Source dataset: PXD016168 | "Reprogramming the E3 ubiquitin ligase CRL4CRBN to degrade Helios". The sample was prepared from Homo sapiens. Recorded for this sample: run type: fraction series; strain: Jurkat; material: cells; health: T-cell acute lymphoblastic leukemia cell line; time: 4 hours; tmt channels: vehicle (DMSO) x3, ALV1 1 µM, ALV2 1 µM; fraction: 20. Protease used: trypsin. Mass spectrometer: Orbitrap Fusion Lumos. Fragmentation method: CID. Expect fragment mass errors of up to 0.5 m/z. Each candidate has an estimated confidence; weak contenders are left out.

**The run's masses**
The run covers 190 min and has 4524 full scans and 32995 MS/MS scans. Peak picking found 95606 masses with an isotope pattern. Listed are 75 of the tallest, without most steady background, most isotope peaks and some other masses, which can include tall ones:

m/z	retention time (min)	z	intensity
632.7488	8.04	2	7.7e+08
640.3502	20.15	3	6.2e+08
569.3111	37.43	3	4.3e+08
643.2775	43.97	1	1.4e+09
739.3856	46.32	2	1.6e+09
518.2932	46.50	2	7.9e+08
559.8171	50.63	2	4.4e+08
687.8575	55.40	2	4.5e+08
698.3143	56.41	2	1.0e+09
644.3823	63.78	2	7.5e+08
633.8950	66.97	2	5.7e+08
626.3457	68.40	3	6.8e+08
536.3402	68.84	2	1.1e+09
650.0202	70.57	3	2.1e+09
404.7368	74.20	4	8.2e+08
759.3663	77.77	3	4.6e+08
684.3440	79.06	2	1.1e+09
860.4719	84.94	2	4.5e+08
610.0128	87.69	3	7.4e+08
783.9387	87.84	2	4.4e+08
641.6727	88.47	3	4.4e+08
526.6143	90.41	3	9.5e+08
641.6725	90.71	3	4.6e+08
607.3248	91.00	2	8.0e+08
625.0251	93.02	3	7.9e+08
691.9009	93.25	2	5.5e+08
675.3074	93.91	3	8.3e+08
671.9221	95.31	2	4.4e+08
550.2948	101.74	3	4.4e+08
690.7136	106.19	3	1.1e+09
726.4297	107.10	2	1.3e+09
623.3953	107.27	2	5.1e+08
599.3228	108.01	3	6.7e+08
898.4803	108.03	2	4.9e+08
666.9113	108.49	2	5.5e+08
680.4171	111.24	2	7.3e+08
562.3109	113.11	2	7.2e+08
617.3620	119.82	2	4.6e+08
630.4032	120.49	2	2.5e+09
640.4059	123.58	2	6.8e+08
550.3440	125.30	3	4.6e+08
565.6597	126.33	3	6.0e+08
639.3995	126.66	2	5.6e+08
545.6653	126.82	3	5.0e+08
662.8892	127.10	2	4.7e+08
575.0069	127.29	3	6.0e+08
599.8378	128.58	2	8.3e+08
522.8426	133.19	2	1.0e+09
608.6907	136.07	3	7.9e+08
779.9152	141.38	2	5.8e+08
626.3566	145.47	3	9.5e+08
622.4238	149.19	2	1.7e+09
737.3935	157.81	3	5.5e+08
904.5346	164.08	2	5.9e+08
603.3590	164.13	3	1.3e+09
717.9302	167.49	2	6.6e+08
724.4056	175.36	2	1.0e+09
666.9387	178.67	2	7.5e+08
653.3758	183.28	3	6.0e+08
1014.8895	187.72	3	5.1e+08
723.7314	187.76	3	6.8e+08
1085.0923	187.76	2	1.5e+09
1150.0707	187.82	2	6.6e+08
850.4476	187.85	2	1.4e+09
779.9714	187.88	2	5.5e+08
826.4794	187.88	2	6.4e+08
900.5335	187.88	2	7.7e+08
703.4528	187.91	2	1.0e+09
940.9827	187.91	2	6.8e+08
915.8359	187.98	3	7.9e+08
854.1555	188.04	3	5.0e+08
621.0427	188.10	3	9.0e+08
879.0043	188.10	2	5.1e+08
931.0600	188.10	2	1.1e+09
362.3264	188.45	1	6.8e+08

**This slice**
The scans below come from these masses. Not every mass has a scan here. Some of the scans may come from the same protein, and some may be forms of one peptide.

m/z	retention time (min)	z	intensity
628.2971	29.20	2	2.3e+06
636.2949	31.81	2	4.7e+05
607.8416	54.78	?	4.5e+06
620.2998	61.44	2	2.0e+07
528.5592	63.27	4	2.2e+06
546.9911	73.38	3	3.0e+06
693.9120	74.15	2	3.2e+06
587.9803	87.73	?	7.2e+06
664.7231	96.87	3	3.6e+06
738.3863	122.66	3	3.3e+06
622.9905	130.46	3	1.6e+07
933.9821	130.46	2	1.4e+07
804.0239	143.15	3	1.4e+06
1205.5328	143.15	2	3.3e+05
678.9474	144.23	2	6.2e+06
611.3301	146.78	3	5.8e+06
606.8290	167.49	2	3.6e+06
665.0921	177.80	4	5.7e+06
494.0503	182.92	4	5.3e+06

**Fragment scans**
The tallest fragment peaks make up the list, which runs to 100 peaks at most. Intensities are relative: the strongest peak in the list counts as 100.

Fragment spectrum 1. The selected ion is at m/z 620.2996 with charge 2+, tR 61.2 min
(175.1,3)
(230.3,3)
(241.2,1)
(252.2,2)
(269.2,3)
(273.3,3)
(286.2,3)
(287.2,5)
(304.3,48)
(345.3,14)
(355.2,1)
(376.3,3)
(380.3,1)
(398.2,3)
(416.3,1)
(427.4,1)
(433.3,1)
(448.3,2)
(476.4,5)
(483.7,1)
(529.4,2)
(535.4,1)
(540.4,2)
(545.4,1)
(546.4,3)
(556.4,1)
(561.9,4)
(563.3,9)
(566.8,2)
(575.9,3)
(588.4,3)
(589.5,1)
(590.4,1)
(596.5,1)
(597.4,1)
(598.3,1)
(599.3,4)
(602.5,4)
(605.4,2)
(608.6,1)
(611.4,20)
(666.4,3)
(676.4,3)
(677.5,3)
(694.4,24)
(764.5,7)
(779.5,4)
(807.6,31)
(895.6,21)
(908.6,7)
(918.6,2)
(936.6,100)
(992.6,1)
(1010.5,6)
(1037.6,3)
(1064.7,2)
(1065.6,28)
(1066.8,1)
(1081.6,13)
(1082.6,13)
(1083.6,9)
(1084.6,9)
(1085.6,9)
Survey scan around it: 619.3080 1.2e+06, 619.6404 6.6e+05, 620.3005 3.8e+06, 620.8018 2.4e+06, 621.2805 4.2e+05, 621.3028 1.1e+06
First choice: [TMT6plex]-DMSMLEER (99%)
Protein: Cytoskeleton-associated protein 5 (CKAP5, Q14008)
Assignments: 175.1 = y1, 304.3 = y2, 433.3 = y3, 546.4 = y4, 677.5 = y5, 764.5 = y6, 895.6 = y7, 345.3 = b1, 476.4 = b2, 563.3 = b3, 694.4 = b4, 807.6 = b5, 936.6 = b6, 1065.6 = b7, 286.2 = y2-H2O, 287.2 = y2-NH3, 676.4 = b4-H2O, 666.4 = a4, 779.5 = a5, 908.6 = a6, 1037.6 = a7, 611.4 = precursor-H2O++, 1066.8 = b7 isotope

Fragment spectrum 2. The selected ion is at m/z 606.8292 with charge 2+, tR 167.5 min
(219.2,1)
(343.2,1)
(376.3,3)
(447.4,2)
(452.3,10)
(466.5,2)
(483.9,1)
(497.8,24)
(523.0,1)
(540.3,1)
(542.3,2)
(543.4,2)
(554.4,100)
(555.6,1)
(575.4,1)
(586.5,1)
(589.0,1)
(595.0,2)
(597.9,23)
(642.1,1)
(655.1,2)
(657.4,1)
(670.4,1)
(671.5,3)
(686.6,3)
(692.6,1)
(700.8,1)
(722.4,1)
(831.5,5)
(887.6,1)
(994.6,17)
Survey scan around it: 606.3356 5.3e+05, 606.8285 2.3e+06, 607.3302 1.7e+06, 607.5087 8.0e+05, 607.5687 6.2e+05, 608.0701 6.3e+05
First choice: [TMT6plex]-LSIQC[Carbamidomethyl]YLS (99%)
Protein: Hydroxymethylglutaryl-CoA synthase, cytoplasmic (HMGCS1, Q01581)
Assignments: 219.2 = y2, 542.3 = y4, 671.5 = b4, 831.5 = b5, 994.6 = b6, 597.9 = precursor-H2O++

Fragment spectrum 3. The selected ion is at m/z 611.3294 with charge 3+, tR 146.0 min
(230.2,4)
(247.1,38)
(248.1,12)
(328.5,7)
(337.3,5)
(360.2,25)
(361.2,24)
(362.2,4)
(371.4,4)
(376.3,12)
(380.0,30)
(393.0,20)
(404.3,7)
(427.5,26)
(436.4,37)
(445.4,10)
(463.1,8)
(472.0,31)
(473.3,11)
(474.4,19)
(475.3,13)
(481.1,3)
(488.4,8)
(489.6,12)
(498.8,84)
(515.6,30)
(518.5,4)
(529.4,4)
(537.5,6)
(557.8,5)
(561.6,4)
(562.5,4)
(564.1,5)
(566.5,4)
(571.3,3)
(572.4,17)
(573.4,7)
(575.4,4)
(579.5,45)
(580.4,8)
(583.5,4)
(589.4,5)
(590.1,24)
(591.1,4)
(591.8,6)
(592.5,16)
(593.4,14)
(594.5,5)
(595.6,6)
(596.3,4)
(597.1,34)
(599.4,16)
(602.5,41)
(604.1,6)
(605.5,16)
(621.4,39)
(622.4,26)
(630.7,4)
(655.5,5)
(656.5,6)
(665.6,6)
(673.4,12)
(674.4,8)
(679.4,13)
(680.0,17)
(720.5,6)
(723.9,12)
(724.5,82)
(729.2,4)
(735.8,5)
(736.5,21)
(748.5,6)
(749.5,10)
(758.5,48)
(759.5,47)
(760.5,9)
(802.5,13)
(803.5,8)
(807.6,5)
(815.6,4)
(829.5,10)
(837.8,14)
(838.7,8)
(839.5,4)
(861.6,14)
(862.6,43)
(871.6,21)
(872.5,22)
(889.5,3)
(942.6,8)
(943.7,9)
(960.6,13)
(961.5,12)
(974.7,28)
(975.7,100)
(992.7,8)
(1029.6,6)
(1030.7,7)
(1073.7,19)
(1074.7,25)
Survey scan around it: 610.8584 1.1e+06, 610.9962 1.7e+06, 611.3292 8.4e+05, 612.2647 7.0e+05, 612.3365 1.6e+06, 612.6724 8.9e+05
First choice: [TMT6plex]-SSPATESALHFLWR isolated at M+1 (99%)
Protein: E3 ubiquitin-protein ligase SHPRH (SHPRH, Q149N8)
Assignments: 474.4 = y3, 621.4 = y4, 758.5 = y5, 380.0 = y5++, 871.6 = y6, 942.6 = y7, 472.0 = y7++, 1029.6 = y8, 515.6 = y8++, 404.3 = b2, 572.4 = b4, 673.4 = b5, 802.5 = b6, 889.5 = b7, 445.4 = b7++, 960.6 = b8, 1073.7 = b9, 679.4 = b11++, 597.1 = b10-H2O++, 376.3 = a2, 473.3 = a3, 436.4 = b7-H2O++ or y6++, 573.4 = b4 isotope, 803.5 = b6 isotope

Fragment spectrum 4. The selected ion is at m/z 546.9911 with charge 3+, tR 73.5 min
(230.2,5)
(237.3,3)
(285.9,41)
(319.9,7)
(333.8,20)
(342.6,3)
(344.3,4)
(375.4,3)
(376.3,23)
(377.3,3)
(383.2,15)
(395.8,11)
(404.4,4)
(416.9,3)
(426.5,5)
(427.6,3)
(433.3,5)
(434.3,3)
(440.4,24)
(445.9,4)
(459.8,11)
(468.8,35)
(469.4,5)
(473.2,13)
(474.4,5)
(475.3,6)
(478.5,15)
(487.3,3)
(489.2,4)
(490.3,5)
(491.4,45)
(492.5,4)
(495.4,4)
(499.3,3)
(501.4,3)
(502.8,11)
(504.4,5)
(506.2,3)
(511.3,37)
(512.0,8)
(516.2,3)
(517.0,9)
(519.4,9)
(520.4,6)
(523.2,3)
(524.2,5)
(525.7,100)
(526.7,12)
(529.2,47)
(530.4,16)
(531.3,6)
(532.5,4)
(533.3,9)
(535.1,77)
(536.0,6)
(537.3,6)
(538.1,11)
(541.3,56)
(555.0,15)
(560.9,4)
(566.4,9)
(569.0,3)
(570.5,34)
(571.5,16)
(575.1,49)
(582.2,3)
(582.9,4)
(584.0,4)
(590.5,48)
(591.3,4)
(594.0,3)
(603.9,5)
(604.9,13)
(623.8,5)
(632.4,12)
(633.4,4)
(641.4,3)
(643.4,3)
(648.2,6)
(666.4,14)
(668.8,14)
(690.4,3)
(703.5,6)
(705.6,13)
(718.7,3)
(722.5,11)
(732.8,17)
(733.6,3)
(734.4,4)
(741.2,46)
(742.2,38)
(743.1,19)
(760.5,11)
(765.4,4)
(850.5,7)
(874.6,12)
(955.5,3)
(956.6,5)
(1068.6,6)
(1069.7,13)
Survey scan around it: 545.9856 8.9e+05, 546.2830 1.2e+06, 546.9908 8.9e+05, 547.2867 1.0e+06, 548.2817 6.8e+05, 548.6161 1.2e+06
First choice: [TMT6plex]-ELGHVNGLVDK[TMT6plex] (99%)
Protein: PHD finger protein 12 (PHF12, Q96QT6)
Assignments: 376.3 = y1, 491.4 = y2, 590.5 = y3, 703.5 = y4, 760.5 = y5, 874.6 = y6, 487.3 = y7++, 529.2 = b3, 666.4 = b4, 333.8 = b4++, 765.4 = b5, 383.2 = b5++, 440.4 = b6++, 468.8 = b7++, 525.7 = b8++, 575.1 = b9++, 478.5 = y7-H2O++, 511.3 = b3-H2O, 459.8 = b7-H2O++, 501.4 = a3, 541.3 = precursor-H2O+++, 377.3 = y1 isotope, 492.5 = y2 isotope, 591.3 = y3 isotope

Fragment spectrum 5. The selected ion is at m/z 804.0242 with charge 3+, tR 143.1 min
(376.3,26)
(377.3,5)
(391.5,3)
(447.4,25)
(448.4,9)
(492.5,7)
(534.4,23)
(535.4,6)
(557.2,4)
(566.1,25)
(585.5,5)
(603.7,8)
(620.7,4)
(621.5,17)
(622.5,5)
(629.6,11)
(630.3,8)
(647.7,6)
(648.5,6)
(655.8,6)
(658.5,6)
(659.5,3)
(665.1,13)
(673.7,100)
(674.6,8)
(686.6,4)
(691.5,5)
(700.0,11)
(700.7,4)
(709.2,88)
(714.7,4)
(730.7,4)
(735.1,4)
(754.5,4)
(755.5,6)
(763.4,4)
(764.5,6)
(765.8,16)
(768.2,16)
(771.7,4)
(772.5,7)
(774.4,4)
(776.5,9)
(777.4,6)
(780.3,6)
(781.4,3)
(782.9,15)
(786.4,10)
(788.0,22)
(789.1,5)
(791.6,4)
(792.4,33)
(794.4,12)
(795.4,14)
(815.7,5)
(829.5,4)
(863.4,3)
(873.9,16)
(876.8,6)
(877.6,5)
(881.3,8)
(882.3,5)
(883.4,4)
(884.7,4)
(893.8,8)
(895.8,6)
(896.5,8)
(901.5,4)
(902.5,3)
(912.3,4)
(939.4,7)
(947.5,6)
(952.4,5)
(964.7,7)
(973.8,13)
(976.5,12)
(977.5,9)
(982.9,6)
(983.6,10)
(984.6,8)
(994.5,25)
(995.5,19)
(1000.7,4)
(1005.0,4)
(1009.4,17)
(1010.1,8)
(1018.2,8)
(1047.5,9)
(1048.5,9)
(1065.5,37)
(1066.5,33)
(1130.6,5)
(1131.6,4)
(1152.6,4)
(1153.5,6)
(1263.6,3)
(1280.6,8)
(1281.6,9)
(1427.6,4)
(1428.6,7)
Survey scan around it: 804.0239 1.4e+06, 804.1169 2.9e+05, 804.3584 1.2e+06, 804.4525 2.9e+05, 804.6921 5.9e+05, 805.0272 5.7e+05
First choice: SGEEDFESLASQFSDC[Carbamidomethyl]SSAK[TMT6plex] (99%)
Protein: Peptidyl-prolyl cis-trans isomerase NIMA-interacting 1 (PIN1, Q13526)
Assignments: 376.3 = y1, 447.4 = y2, 534.4 = y3, 621.5 = y4, 896.5 = y6, 983.6 = y7, 1130.6 = y8, 566.1 = y8++, 673.7 = y10++, 709.2 = y11++, 765.8 = y12++, 873.9 = y14++, 794.4 = b7, 881.3 = b8, 994.5 = b9, 1065.5 = b10, 1152.6 = b11, 1280.6 = b12, 1427.6 = b13, 1018.2 = b19++, 763.4 = y5-H2O, 700.0 = y11-H2O++, 863.4 = b8-H2O, 976.5 = b9-H2O, 1047.5 = b10-H2O, 377.3 = y1 isotope, 448.4 = y2 isotope, 535.4 = y3 isotope, 622.5 = y4 isotope, 882.3 = b8 isotope, 977.5 = b9-H2O isotope, 984.6 = y7 isotope, 995.5 = b9 isotope, 1131.6 = y8 isotope

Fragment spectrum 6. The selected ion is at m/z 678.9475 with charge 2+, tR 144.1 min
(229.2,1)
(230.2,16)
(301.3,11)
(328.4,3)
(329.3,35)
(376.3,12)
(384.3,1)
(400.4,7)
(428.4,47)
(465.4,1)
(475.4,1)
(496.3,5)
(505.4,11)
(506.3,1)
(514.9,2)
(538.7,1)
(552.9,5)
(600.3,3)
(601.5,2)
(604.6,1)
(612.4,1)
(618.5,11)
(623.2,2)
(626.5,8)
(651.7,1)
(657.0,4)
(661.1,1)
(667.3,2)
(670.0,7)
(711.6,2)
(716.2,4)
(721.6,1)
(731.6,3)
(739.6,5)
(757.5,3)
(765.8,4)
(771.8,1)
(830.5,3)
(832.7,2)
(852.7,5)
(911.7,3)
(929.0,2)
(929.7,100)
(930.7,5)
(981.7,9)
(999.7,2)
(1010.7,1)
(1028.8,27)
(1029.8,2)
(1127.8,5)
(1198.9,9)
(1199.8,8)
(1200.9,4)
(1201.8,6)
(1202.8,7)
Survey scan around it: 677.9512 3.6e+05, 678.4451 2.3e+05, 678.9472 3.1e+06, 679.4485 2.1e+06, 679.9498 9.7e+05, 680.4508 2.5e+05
First choice: [TMT6plex]-VVPTILEK[TMT6plex] (99%)
Protein: Cytoskeleton-associated protein 5 (CKAP5, Q14008)
Assignments: 376.3 = y1, 505.4 = y2, 618.5 = y3, 731.6 = y4, 832.7 = y5, 929.7 = y6, 1028.8 = y7, 514.9 = y7++, 329.3 = b1, 428.4 = b2, 626.5 = b4, 739.6 = b5, 852.7 = b6, 981.7 = b7, 911.7 = y6-H2O, 1010.7 = y7-H2O, 721.6 = b5-H2O, 301.3 = a1, 400.4 = a2, 711.6 = a5, 670.0 = precursor-H2O++, 506.3 = y2 isotope, 930.7 = y6 isotope, 1029.8 = y7 isotope

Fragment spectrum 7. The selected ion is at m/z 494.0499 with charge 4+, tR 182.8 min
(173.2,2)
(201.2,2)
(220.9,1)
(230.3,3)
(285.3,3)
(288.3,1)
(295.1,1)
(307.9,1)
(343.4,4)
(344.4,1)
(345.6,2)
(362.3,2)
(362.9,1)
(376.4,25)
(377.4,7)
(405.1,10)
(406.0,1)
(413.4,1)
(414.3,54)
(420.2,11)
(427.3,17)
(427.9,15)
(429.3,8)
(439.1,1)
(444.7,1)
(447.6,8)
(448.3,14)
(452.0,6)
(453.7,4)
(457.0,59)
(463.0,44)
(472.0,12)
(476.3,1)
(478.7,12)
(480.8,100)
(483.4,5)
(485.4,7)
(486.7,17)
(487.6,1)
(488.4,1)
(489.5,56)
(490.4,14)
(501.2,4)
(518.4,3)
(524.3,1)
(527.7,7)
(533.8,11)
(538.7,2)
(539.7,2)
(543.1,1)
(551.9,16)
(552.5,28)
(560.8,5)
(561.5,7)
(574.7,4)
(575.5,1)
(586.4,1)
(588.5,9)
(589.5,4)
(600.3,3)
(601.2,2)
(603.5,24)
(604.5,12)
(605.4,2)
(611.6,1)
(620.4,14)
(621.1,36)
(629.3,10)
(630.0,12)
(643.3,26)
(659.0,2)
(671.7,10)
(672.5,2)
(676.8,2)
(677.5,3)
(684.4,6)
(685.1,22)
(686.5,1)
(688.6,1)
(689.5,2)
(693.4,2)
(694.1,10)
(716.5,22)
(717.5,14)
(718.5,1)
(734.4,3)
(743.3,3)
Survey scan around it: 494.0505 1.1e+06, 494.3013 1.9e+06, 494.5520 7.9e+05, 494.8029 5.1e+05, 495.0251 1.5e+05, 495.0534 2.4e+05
First choice: [TMT6plex]-LPYIHFFHTVLK[TMT6plex] (99%)
Protein: Protein DENND6A (DENND6A, Q8IWF6)
Assignments: 376.4 = y1, 489.5 = y2, 588.5 = y3, 689.5 = y4, 560.8 = y7++, 420.2 = y8+++, 343.4 = b1, 603.5 = b3, 716.5 = b4, 427.3 = b5++, 643.3 = b8++, 463.0 = b9+++, 377.4 = y1 isotope, 490.4 = y2 isotope, 589.5 = y3 isotope, 604.5 = b3 isotope

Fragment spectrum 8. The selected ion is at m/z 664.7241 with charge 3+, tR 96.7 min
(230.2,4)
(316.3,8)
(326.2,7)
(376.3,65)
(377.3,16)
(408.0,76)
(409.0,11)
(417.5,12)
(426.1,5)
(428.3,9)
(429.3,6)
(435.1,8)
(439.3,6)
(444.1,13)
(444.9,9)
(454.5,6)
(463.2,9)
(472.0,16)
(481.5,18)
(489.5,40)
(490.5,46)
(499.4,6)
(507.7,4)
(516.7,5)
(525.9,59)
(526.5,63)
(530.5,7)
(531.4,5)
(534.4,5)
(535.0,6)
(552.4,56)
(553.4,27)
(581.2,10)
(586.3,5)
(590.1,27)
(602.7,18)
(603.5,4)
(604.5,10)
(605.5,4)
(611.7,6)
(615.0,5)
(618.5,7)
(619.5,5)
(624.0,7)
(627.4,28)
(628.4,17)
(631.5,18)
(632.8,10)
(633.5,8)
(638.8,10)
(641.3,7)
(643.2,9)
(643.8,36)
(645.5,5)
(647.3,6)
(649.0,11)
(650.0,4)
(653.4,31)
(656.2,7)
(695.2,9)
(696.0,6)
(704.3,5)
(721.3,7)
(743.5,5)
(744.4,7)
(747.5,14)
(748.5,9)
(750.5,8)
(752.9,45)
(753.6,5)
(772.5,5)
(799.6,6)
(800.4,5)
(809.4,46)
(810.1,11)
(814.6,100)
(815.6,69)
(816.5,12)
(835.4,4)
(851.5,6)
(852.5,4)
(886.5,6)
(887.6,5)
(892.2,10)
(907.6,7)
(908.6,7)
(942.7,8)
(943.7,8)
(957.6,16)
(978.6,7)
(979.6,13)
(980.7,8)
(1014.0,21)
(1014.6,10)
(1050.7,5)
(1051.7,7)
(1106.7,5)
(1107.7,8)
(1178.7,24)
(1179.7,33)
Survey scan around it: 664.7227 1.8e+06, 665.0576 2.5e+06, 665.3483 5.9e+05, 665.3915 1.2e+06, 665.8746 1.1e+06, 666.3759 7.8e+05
First choice: [TMT6plex]-GPPAPTTQAQPDLIK[TMT6plex] (99%)
Protein: Integrator complex subunit 6 (INTS6, Q9UL03)
Assignments: 376.3 = y1, 489.5 = y2, 602.7 = y3, 814.6 = y5, 408.0 = y5++, 942.7 = y6, 472.0 = y6++, 507.7 = y7++, 552.4 = b4, 750.5 = b6, 851.5 = b7, 979.6 = b8, 490.5 = b8++, 1050.7 = b9, 525.9 = b9++, 1178.7 = b10, 590.1 = b10++, 752.9 = b13++, 809.4 = b14++, 747.5 = y12-H2O++, 631.5 = b5-H2O, 417.5 = b7-H2O++, 481.5 = b8-H2O++ or b3, 377.3 = y1 isotope, 553.4 = b4 isotope, 603.5 = y3 isotope, 980.7 = b8 isotope

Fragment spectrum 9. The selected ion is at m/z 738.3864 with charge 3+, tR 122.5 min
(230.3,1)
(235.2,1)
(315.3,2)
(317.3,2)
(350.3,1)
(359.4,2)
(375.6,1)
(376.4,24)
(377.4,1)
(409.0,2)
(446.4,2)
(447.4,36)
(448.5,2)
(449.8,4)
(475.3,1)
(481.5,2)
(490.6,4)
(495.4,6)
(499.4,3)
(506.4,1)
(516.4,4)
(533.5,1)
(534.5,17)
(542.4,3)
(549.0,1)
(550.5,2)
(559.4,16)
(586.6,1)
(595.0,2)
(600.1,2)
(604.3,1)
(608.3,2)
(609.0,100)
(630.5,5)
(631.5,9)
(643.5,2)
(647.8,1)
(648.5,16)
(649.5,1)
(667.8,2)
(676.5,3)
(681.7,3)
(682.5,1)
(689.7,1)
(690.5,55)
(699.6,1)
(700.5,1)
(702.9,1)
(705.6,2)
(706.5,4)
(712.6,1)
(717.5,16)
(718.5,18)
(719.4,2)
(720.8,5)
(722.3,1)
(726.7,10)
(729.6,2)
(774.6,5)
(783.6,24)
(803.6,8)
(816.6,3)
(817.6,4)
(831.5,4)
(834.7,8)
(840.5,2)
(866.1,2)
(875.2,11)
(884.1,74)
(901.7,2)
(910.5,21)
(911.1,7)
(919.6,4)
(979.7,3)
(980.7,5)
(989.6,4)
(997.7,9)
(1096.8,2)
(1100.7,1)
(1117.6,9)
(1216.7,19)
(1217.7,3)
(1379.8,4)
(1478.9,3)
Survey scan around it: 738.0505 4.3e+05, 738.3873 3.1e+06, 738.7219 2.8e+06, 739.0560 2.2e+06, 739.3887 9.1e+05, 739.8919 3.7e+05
First choice: [TMT6plex]-SPQTC[Carbamidomethyl]WQVYVSNSAK[TMT6plex] (99%)
Protein: Integrator complex subunit 6 (INTS6, Q9UL03)
Assignments: 376.4 = y1, 447.4 = y2, 534.5 = y3, 648.5 = y4, 834.7 = y6, 997.7 = y7, 499.4 = y7++, 1096.8 = y8, 317.3 = b1, 542.4 = b3, 643.5 = b4, 803.6 = b5, 989.6 = b6, 1117.6 = b7, 559.4 = b7++, 1216.7 = b8, 609.0 = b8++, 1379.8 = b9, 690.5 = b9++, 1478.9 = b10, 783.6 = b11++, 884.1 = b13++, 919.6 = b14++, 516.4 = y3-H2O, 630.5 = y4-H2O, 631.5 = y4-NH3, 717.5 = y5-H2O, 718.5 = y5-NH3, 816.6 = y6-H2O, 817.6 = y6-NH3, 979.7 = y7-H2O, 980.7 = y7-NH3, 550.5 = b7-H2O++, 600.1 = b8-H2O++, 681.7 = b9-H2O++, 774.6 = b11-H2O++, 831.5 = b12-H2O++, 875.2 = b13-H2O++, 910.5 = b14-H2O++, 377.4 = y1 isotope, 448.5 = y2 isotope, 649.5 = y4 isotope, 719.4 = y5-NH3 isotope, 1217.7 = b8 isotope

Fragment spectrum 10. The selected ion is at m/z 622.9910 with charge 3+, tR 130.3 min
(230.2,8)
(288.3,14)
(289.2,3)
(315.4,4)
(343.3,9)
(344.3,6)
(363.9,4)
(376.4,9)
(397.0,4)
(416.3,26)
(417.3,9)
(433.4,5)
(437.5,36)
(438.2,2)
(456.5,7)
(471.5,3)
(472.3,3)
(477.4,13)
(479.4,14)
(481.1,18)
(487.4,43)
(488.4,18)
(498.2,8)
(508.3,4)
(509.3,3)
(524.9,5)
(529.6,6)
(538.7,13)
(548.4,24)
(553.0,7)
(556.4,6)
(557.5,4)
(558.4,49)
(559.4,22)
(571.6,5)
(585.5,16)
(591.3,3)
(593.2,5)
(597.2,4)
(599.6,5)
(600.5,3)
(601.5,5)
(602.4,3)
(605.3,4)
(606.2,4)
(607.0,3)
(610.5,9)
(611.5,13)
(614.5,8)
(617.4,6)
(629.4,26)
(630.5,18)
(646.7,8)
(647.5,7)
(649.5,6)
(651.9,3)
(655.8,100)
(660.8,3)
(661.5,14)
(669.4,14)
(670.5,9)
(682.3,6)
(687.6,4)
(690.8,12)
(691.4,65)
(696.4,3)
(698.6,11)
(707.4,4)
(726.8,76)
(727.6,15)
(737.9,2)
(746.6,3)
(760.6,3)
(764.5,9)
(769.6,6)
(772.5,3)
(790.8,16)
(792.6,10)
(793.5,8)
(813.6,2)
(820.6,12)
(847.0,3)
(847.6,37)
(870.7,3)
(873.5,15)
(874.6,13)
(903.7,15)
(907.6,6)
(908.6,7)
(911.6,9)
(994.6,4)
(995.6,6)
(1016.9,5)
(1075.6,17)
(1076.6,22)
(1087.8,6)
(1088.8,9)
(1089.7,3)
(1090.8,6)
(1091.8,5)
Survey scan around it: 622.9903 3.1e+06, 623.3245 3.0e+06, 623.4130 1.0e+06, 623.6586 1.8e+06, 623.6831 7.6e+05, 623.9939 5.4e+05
First choice: [TMT6plex]-NPDLGFSDYAAAQLR (99%)
Protein: Pre-mRNA-splicing factor SYF2 (SYF2, O95926)
Assignments: 288.3 = y2, 416.3 = y3, 487.4 = y4, 558.4 = y5, 629.4 = y6, 792.6 = y7, 397.0 = y7++, 907.6 = y8, 994.6 = y9, 571.6 = y10++, 556.4 = b3, 669.4 = b4, 873.5 = b6, 437.5 = b6++, 481.1 = b7++, 1075.6 = b8, 538.7 = b8++, 655.8 = b10++, 690.8 = b11++, 726.8 = b12++, 790.8 = b13++, 847.0 = b14++, 417.3 = y3 isotope, 488.4 = y4 isotope, 559.4 = y5 isotope

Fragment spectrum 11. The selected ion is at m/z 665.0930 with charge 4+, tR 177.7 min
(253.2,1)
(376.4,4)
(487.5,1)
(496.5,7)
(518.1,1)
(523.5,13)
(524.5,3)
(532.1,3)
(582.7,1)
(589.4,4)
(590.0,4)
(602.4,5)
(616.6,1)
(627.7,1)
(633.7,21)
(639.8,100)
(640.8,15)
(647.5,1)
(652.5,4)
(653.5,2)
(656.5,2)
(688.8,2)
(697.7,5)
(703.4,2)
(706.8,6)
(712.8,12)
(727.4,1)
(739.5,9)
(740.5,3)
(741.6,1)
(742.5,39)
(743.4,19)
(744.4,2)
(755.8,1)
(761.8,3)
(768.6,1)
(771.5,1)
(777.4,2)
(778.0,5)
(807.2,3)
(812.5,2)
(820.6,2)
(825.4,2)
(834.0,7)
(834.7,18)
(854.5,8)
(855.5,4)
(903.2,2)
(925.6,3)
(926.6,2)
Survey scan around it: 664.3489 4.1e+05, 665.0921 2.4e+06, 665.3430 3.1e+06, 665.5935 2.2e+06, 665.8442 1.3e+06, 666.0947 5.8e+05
First choice: [TMT6plex]-YFSDFRPYFTIHDSEFK[TMT6plex] (99%)
Protein: Protein DENND6A (DENND6A, Q8IWF6)
Assignments: 376.4 = y1, 523.5 = y2, 652.5 = y3, 739.5 = y4, 854.5 = y5, 496.5 = y6++, 807.2 = y11++, 639.8 = y13+++, 742.5 = b4, 834.0 = b11++, 712.8 = b15+++, 633.7 = y13-H2O+++ or y13-NH3+++, 524.5 = y2 isotope, 740.5 = y4 isotope, 743.4 = b4 isotope, 855.5 = y5 isotope

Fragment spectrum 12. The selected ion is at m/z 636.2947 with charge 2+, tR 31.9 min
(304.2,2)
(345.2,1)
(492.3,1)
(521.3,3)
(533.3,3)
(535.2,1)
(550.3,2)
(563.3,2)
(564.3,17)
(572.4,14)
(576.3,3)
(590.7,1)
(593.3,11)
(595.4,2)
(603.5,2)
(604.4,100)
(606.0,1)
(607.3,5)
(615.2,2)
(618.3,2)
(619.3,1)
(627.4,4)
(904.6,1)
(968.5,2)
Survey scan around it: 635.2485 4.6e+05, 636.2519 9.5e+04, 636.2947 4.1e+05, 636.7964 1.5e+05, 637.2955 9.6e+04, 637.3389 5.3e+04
First choice: [TMT6plex]-DM[Oxidation]SM[Oxidation]LEER (90%)
Protein: Cytoskeleton-associated protein 5 (CKAP5, Q14008)
Assignments: 304.2 = y2, 968.5 = b6, 627.4 = precursor-H2O++

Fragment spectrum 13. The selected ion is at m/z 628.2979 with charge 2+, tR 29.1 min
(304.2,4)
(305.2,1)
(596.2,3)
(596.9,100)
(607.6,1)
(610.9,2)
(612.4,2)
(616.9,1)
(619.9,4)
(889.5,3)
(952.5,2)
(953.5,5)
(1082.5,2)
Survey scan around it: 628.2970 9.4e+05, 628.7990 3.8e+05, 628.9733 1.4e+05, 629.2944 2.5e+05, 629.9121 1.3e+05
First choice: [TMT6plex]-DMSM[Oxidation]LEER (30%); alternatively [TMT6plex]-DM[Oxidation]SMLEER (30%)
Positional isomers that this scan does not fully resolve.
Protein: Cytoskeleton-associated protein 5 (CKAP5, Q14008), if the peptide is right
Assignments (top candidate): 304.2 = y2, 952.5 = b6

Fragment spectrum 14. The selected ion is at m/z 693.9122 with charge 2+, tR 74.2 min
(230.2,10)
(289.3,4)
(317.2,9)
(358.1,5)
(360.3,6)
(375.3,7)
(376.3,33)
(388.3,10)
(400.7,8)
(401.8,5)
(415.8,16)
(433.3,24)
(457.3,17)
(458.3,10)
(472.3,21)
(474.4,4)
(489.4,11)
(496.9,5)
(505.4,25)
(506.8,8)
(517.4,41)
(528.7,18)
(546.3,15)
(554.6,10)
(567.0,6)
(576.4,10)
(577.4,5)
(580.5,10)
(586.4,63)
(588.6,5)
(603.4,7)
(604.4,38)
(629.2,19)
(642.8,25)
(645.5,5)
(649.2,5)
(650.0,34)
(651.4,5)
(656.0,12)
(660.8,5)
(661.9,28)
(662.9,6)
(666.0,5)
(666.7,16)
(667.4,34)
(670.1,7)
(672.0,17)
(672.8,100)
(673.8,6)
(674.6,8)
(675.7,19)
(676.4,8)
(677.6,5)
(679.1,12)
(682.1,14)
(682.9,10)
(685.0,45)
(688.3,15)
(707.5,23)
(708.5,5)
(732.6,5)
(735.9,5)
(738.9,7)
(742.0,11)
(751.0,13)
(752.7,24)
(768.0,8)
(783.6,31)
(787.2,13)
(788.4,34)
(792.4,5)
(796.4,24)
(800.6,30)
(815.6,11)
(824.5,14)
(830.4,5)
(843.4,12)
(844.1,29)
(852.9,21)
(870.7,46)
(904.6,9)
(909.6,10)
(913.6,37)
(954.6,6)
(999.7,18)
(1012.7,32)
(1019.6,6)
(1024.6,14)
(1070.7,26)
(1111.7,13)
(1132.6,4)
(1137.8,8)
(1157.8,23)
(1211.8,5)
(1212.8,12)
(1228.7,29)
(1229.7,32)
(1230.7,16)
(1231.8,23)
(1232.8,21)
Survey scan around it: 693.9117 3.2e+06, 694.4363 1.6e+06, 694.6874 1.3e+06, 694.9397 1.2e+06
First choice: [TMT6plex]-SAESPVLVVTR (99%)
Protein: Zinc finger protein 407 (ZNF407, Q9C0G0)
Assignments: 375.3 = y3, 474.4 = y4, 783.6 = y7, 870.7 = y8, 999.7 = y9, 1070.7 = y10, 317.2 = b1, 388.3 = b2, 517.4 = b3, 604.4 = b4, 800.6 = b6, 913.6 = b7, 1012.7 = b8, 1111.7 = b9, 1212.8 = b10, 457.3 = y4-NH3, 586.4 = b4-H2O, 289.3 = a1, 360.3 = a2, 489.4 = a3, 576.4 = a4, 685.0 = precursor-H2O++

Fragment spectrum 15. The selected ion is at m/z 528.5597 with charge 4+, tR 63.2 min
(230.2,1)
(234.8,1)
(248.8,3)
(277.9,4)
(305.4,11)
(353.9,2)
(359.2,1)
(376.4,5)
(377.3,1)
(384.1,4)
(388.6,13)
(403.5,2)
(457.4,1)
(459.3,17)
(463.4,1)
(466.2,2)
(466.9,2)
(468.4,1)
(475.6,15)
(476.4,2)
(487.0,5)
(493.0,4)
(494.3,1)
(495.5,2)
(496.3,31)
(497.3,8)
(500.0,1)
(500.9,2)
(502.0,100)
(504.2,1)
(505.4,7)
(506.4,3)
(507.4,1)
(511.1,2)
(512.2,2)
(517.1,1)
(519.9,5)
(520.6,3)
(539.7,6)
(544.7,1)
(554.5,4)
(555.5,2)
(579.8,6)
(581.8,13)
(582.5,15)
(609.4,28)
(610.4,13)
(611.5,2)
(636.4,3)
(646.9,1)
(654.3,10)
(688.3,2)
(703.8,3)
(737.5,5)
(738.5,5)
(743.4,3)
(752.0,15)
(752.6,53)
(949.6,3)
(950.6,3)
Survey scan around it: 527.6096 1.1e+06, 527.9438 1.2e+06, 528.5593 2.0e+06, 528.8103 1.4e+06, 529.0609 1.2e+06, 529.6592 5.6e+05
First choice: [TMT6plex]-EHLPVK[TMT6plex]PDTMEK[TMT6plex] (99%)
Protein: Protein DENND6A (DENND6A, Q8IWF6)
Assignments: 376.4 = y1, 505.4 = y2, 636.4 = y3, 737.5 = y4, 949.6 = y6, 475.6 = y6++, 654.3 = y7++, 752.0 = y9++, 502.0 = y9+++, 496.3 = b2, 248.8 = b2++, 609.4 = b3, 305.4 = b3++, 581.8 = b6++, 388.6 = b6+++, 459.3 = b8+++, 377.3 = y1 isotope, 497.3 = b2 isotope, 506.4 = y2 isotope, 610.4 = b3 isotope, 950.6 = y6 isotope

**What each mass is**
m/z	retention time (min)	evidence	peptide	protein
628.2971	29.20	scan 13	[TMT6plex]-DMSM[Oxidation]LEER (only a guess)	CKAP5, if the peptide is right
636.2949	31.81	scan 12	[TMT6plex]-DM[Oxidation]SM[Oxidation]LEER	CKAP5
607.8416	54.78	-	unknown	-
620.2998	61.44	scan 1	[TMT6plex]-DMSMLEER	CKAP5
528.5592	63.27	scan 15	[TMT6plex]-EHLPVK[TMT6plex]PDTMEK[TMT6plex]	DENND6A
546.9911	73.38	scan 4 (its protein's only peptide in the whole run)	[TMT6plex]-ELGHVNGLVDK[TMT6plex]	PHF12 (rests on one peptide)
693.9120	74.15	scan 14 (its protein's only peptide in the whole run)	[TMT6plex]-SAESPVLVVTR	ZNF407 (rests on one peptide)
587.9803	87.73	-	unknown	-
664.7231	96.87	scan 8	[TMT6plex]-GPPAPTTQAQPDLIK[TMT6plex]	INTS6
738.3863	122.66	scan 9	[TMT6plex]-SPQTC[Carbamidomethyl]WQVYVSNSAK[TMT6plex]	INTS6
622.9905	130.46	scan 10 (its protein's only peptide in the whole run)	[TMT6plex]-NPDLGFSDYAAAQLR	SYF2 (rests on one peptide)
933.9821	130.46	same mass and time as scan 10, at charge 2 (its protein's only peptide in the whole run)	[TMT6plex]-NPDLGFSDYAAAQLR	SYF2 (rests on one peptide)
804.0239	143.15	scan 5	SGEEDFESLASQFSDC[Carbamidomethyl]SSAK[TMT6plex]	PIN1
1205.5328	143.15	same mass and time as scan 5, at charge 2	SGEEDFESLASQFSDC[Carbamidomethyl]SSAK[TMT6plex]	PIN1
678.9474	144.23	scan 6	[TMT6plex]-VVPTILEK[TMT6plex]	CKAP5
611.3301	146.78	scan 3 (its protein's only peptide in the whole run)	[TMT6plex]-SSPATESALHFLWR isolated at M+1	SHPRH (rests on one peptide)
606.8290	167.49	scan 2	[TMT6plex]-LSIQC[Carbamidomethyl]YLS	HMGCS1
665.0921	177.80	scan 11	[TMT6plex]-YFSDFRPYFTIHDSEFK[TMT6plex]	DENND6A
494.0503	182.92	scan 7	[TMT6plex]-LPYIHFFHTVLK[TMT6plex]	DENND6A

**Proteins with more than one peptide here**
- Scans 1, 6 and 12: 2 peptides of Cytoskeleton-associated protein 5 (CKAP5, Q14008). These scans cover residues 362-369 and 1412-1419 of its 2032 residues. Scan 13 may belong here too.
- Scans 7, 11 and 15: 3 peptides of Protein DENND6A (DENND6A, Q8IWF6). These scans cover residues 179-190, 321-337 and 571-582 of its 608 residues.
- Scans 8 and 9: 2 peptides of Integrator complex subunit 6 (INTS6, Q9UL03). These scans cover residues 343-357 and 681-695 of its 887 residues.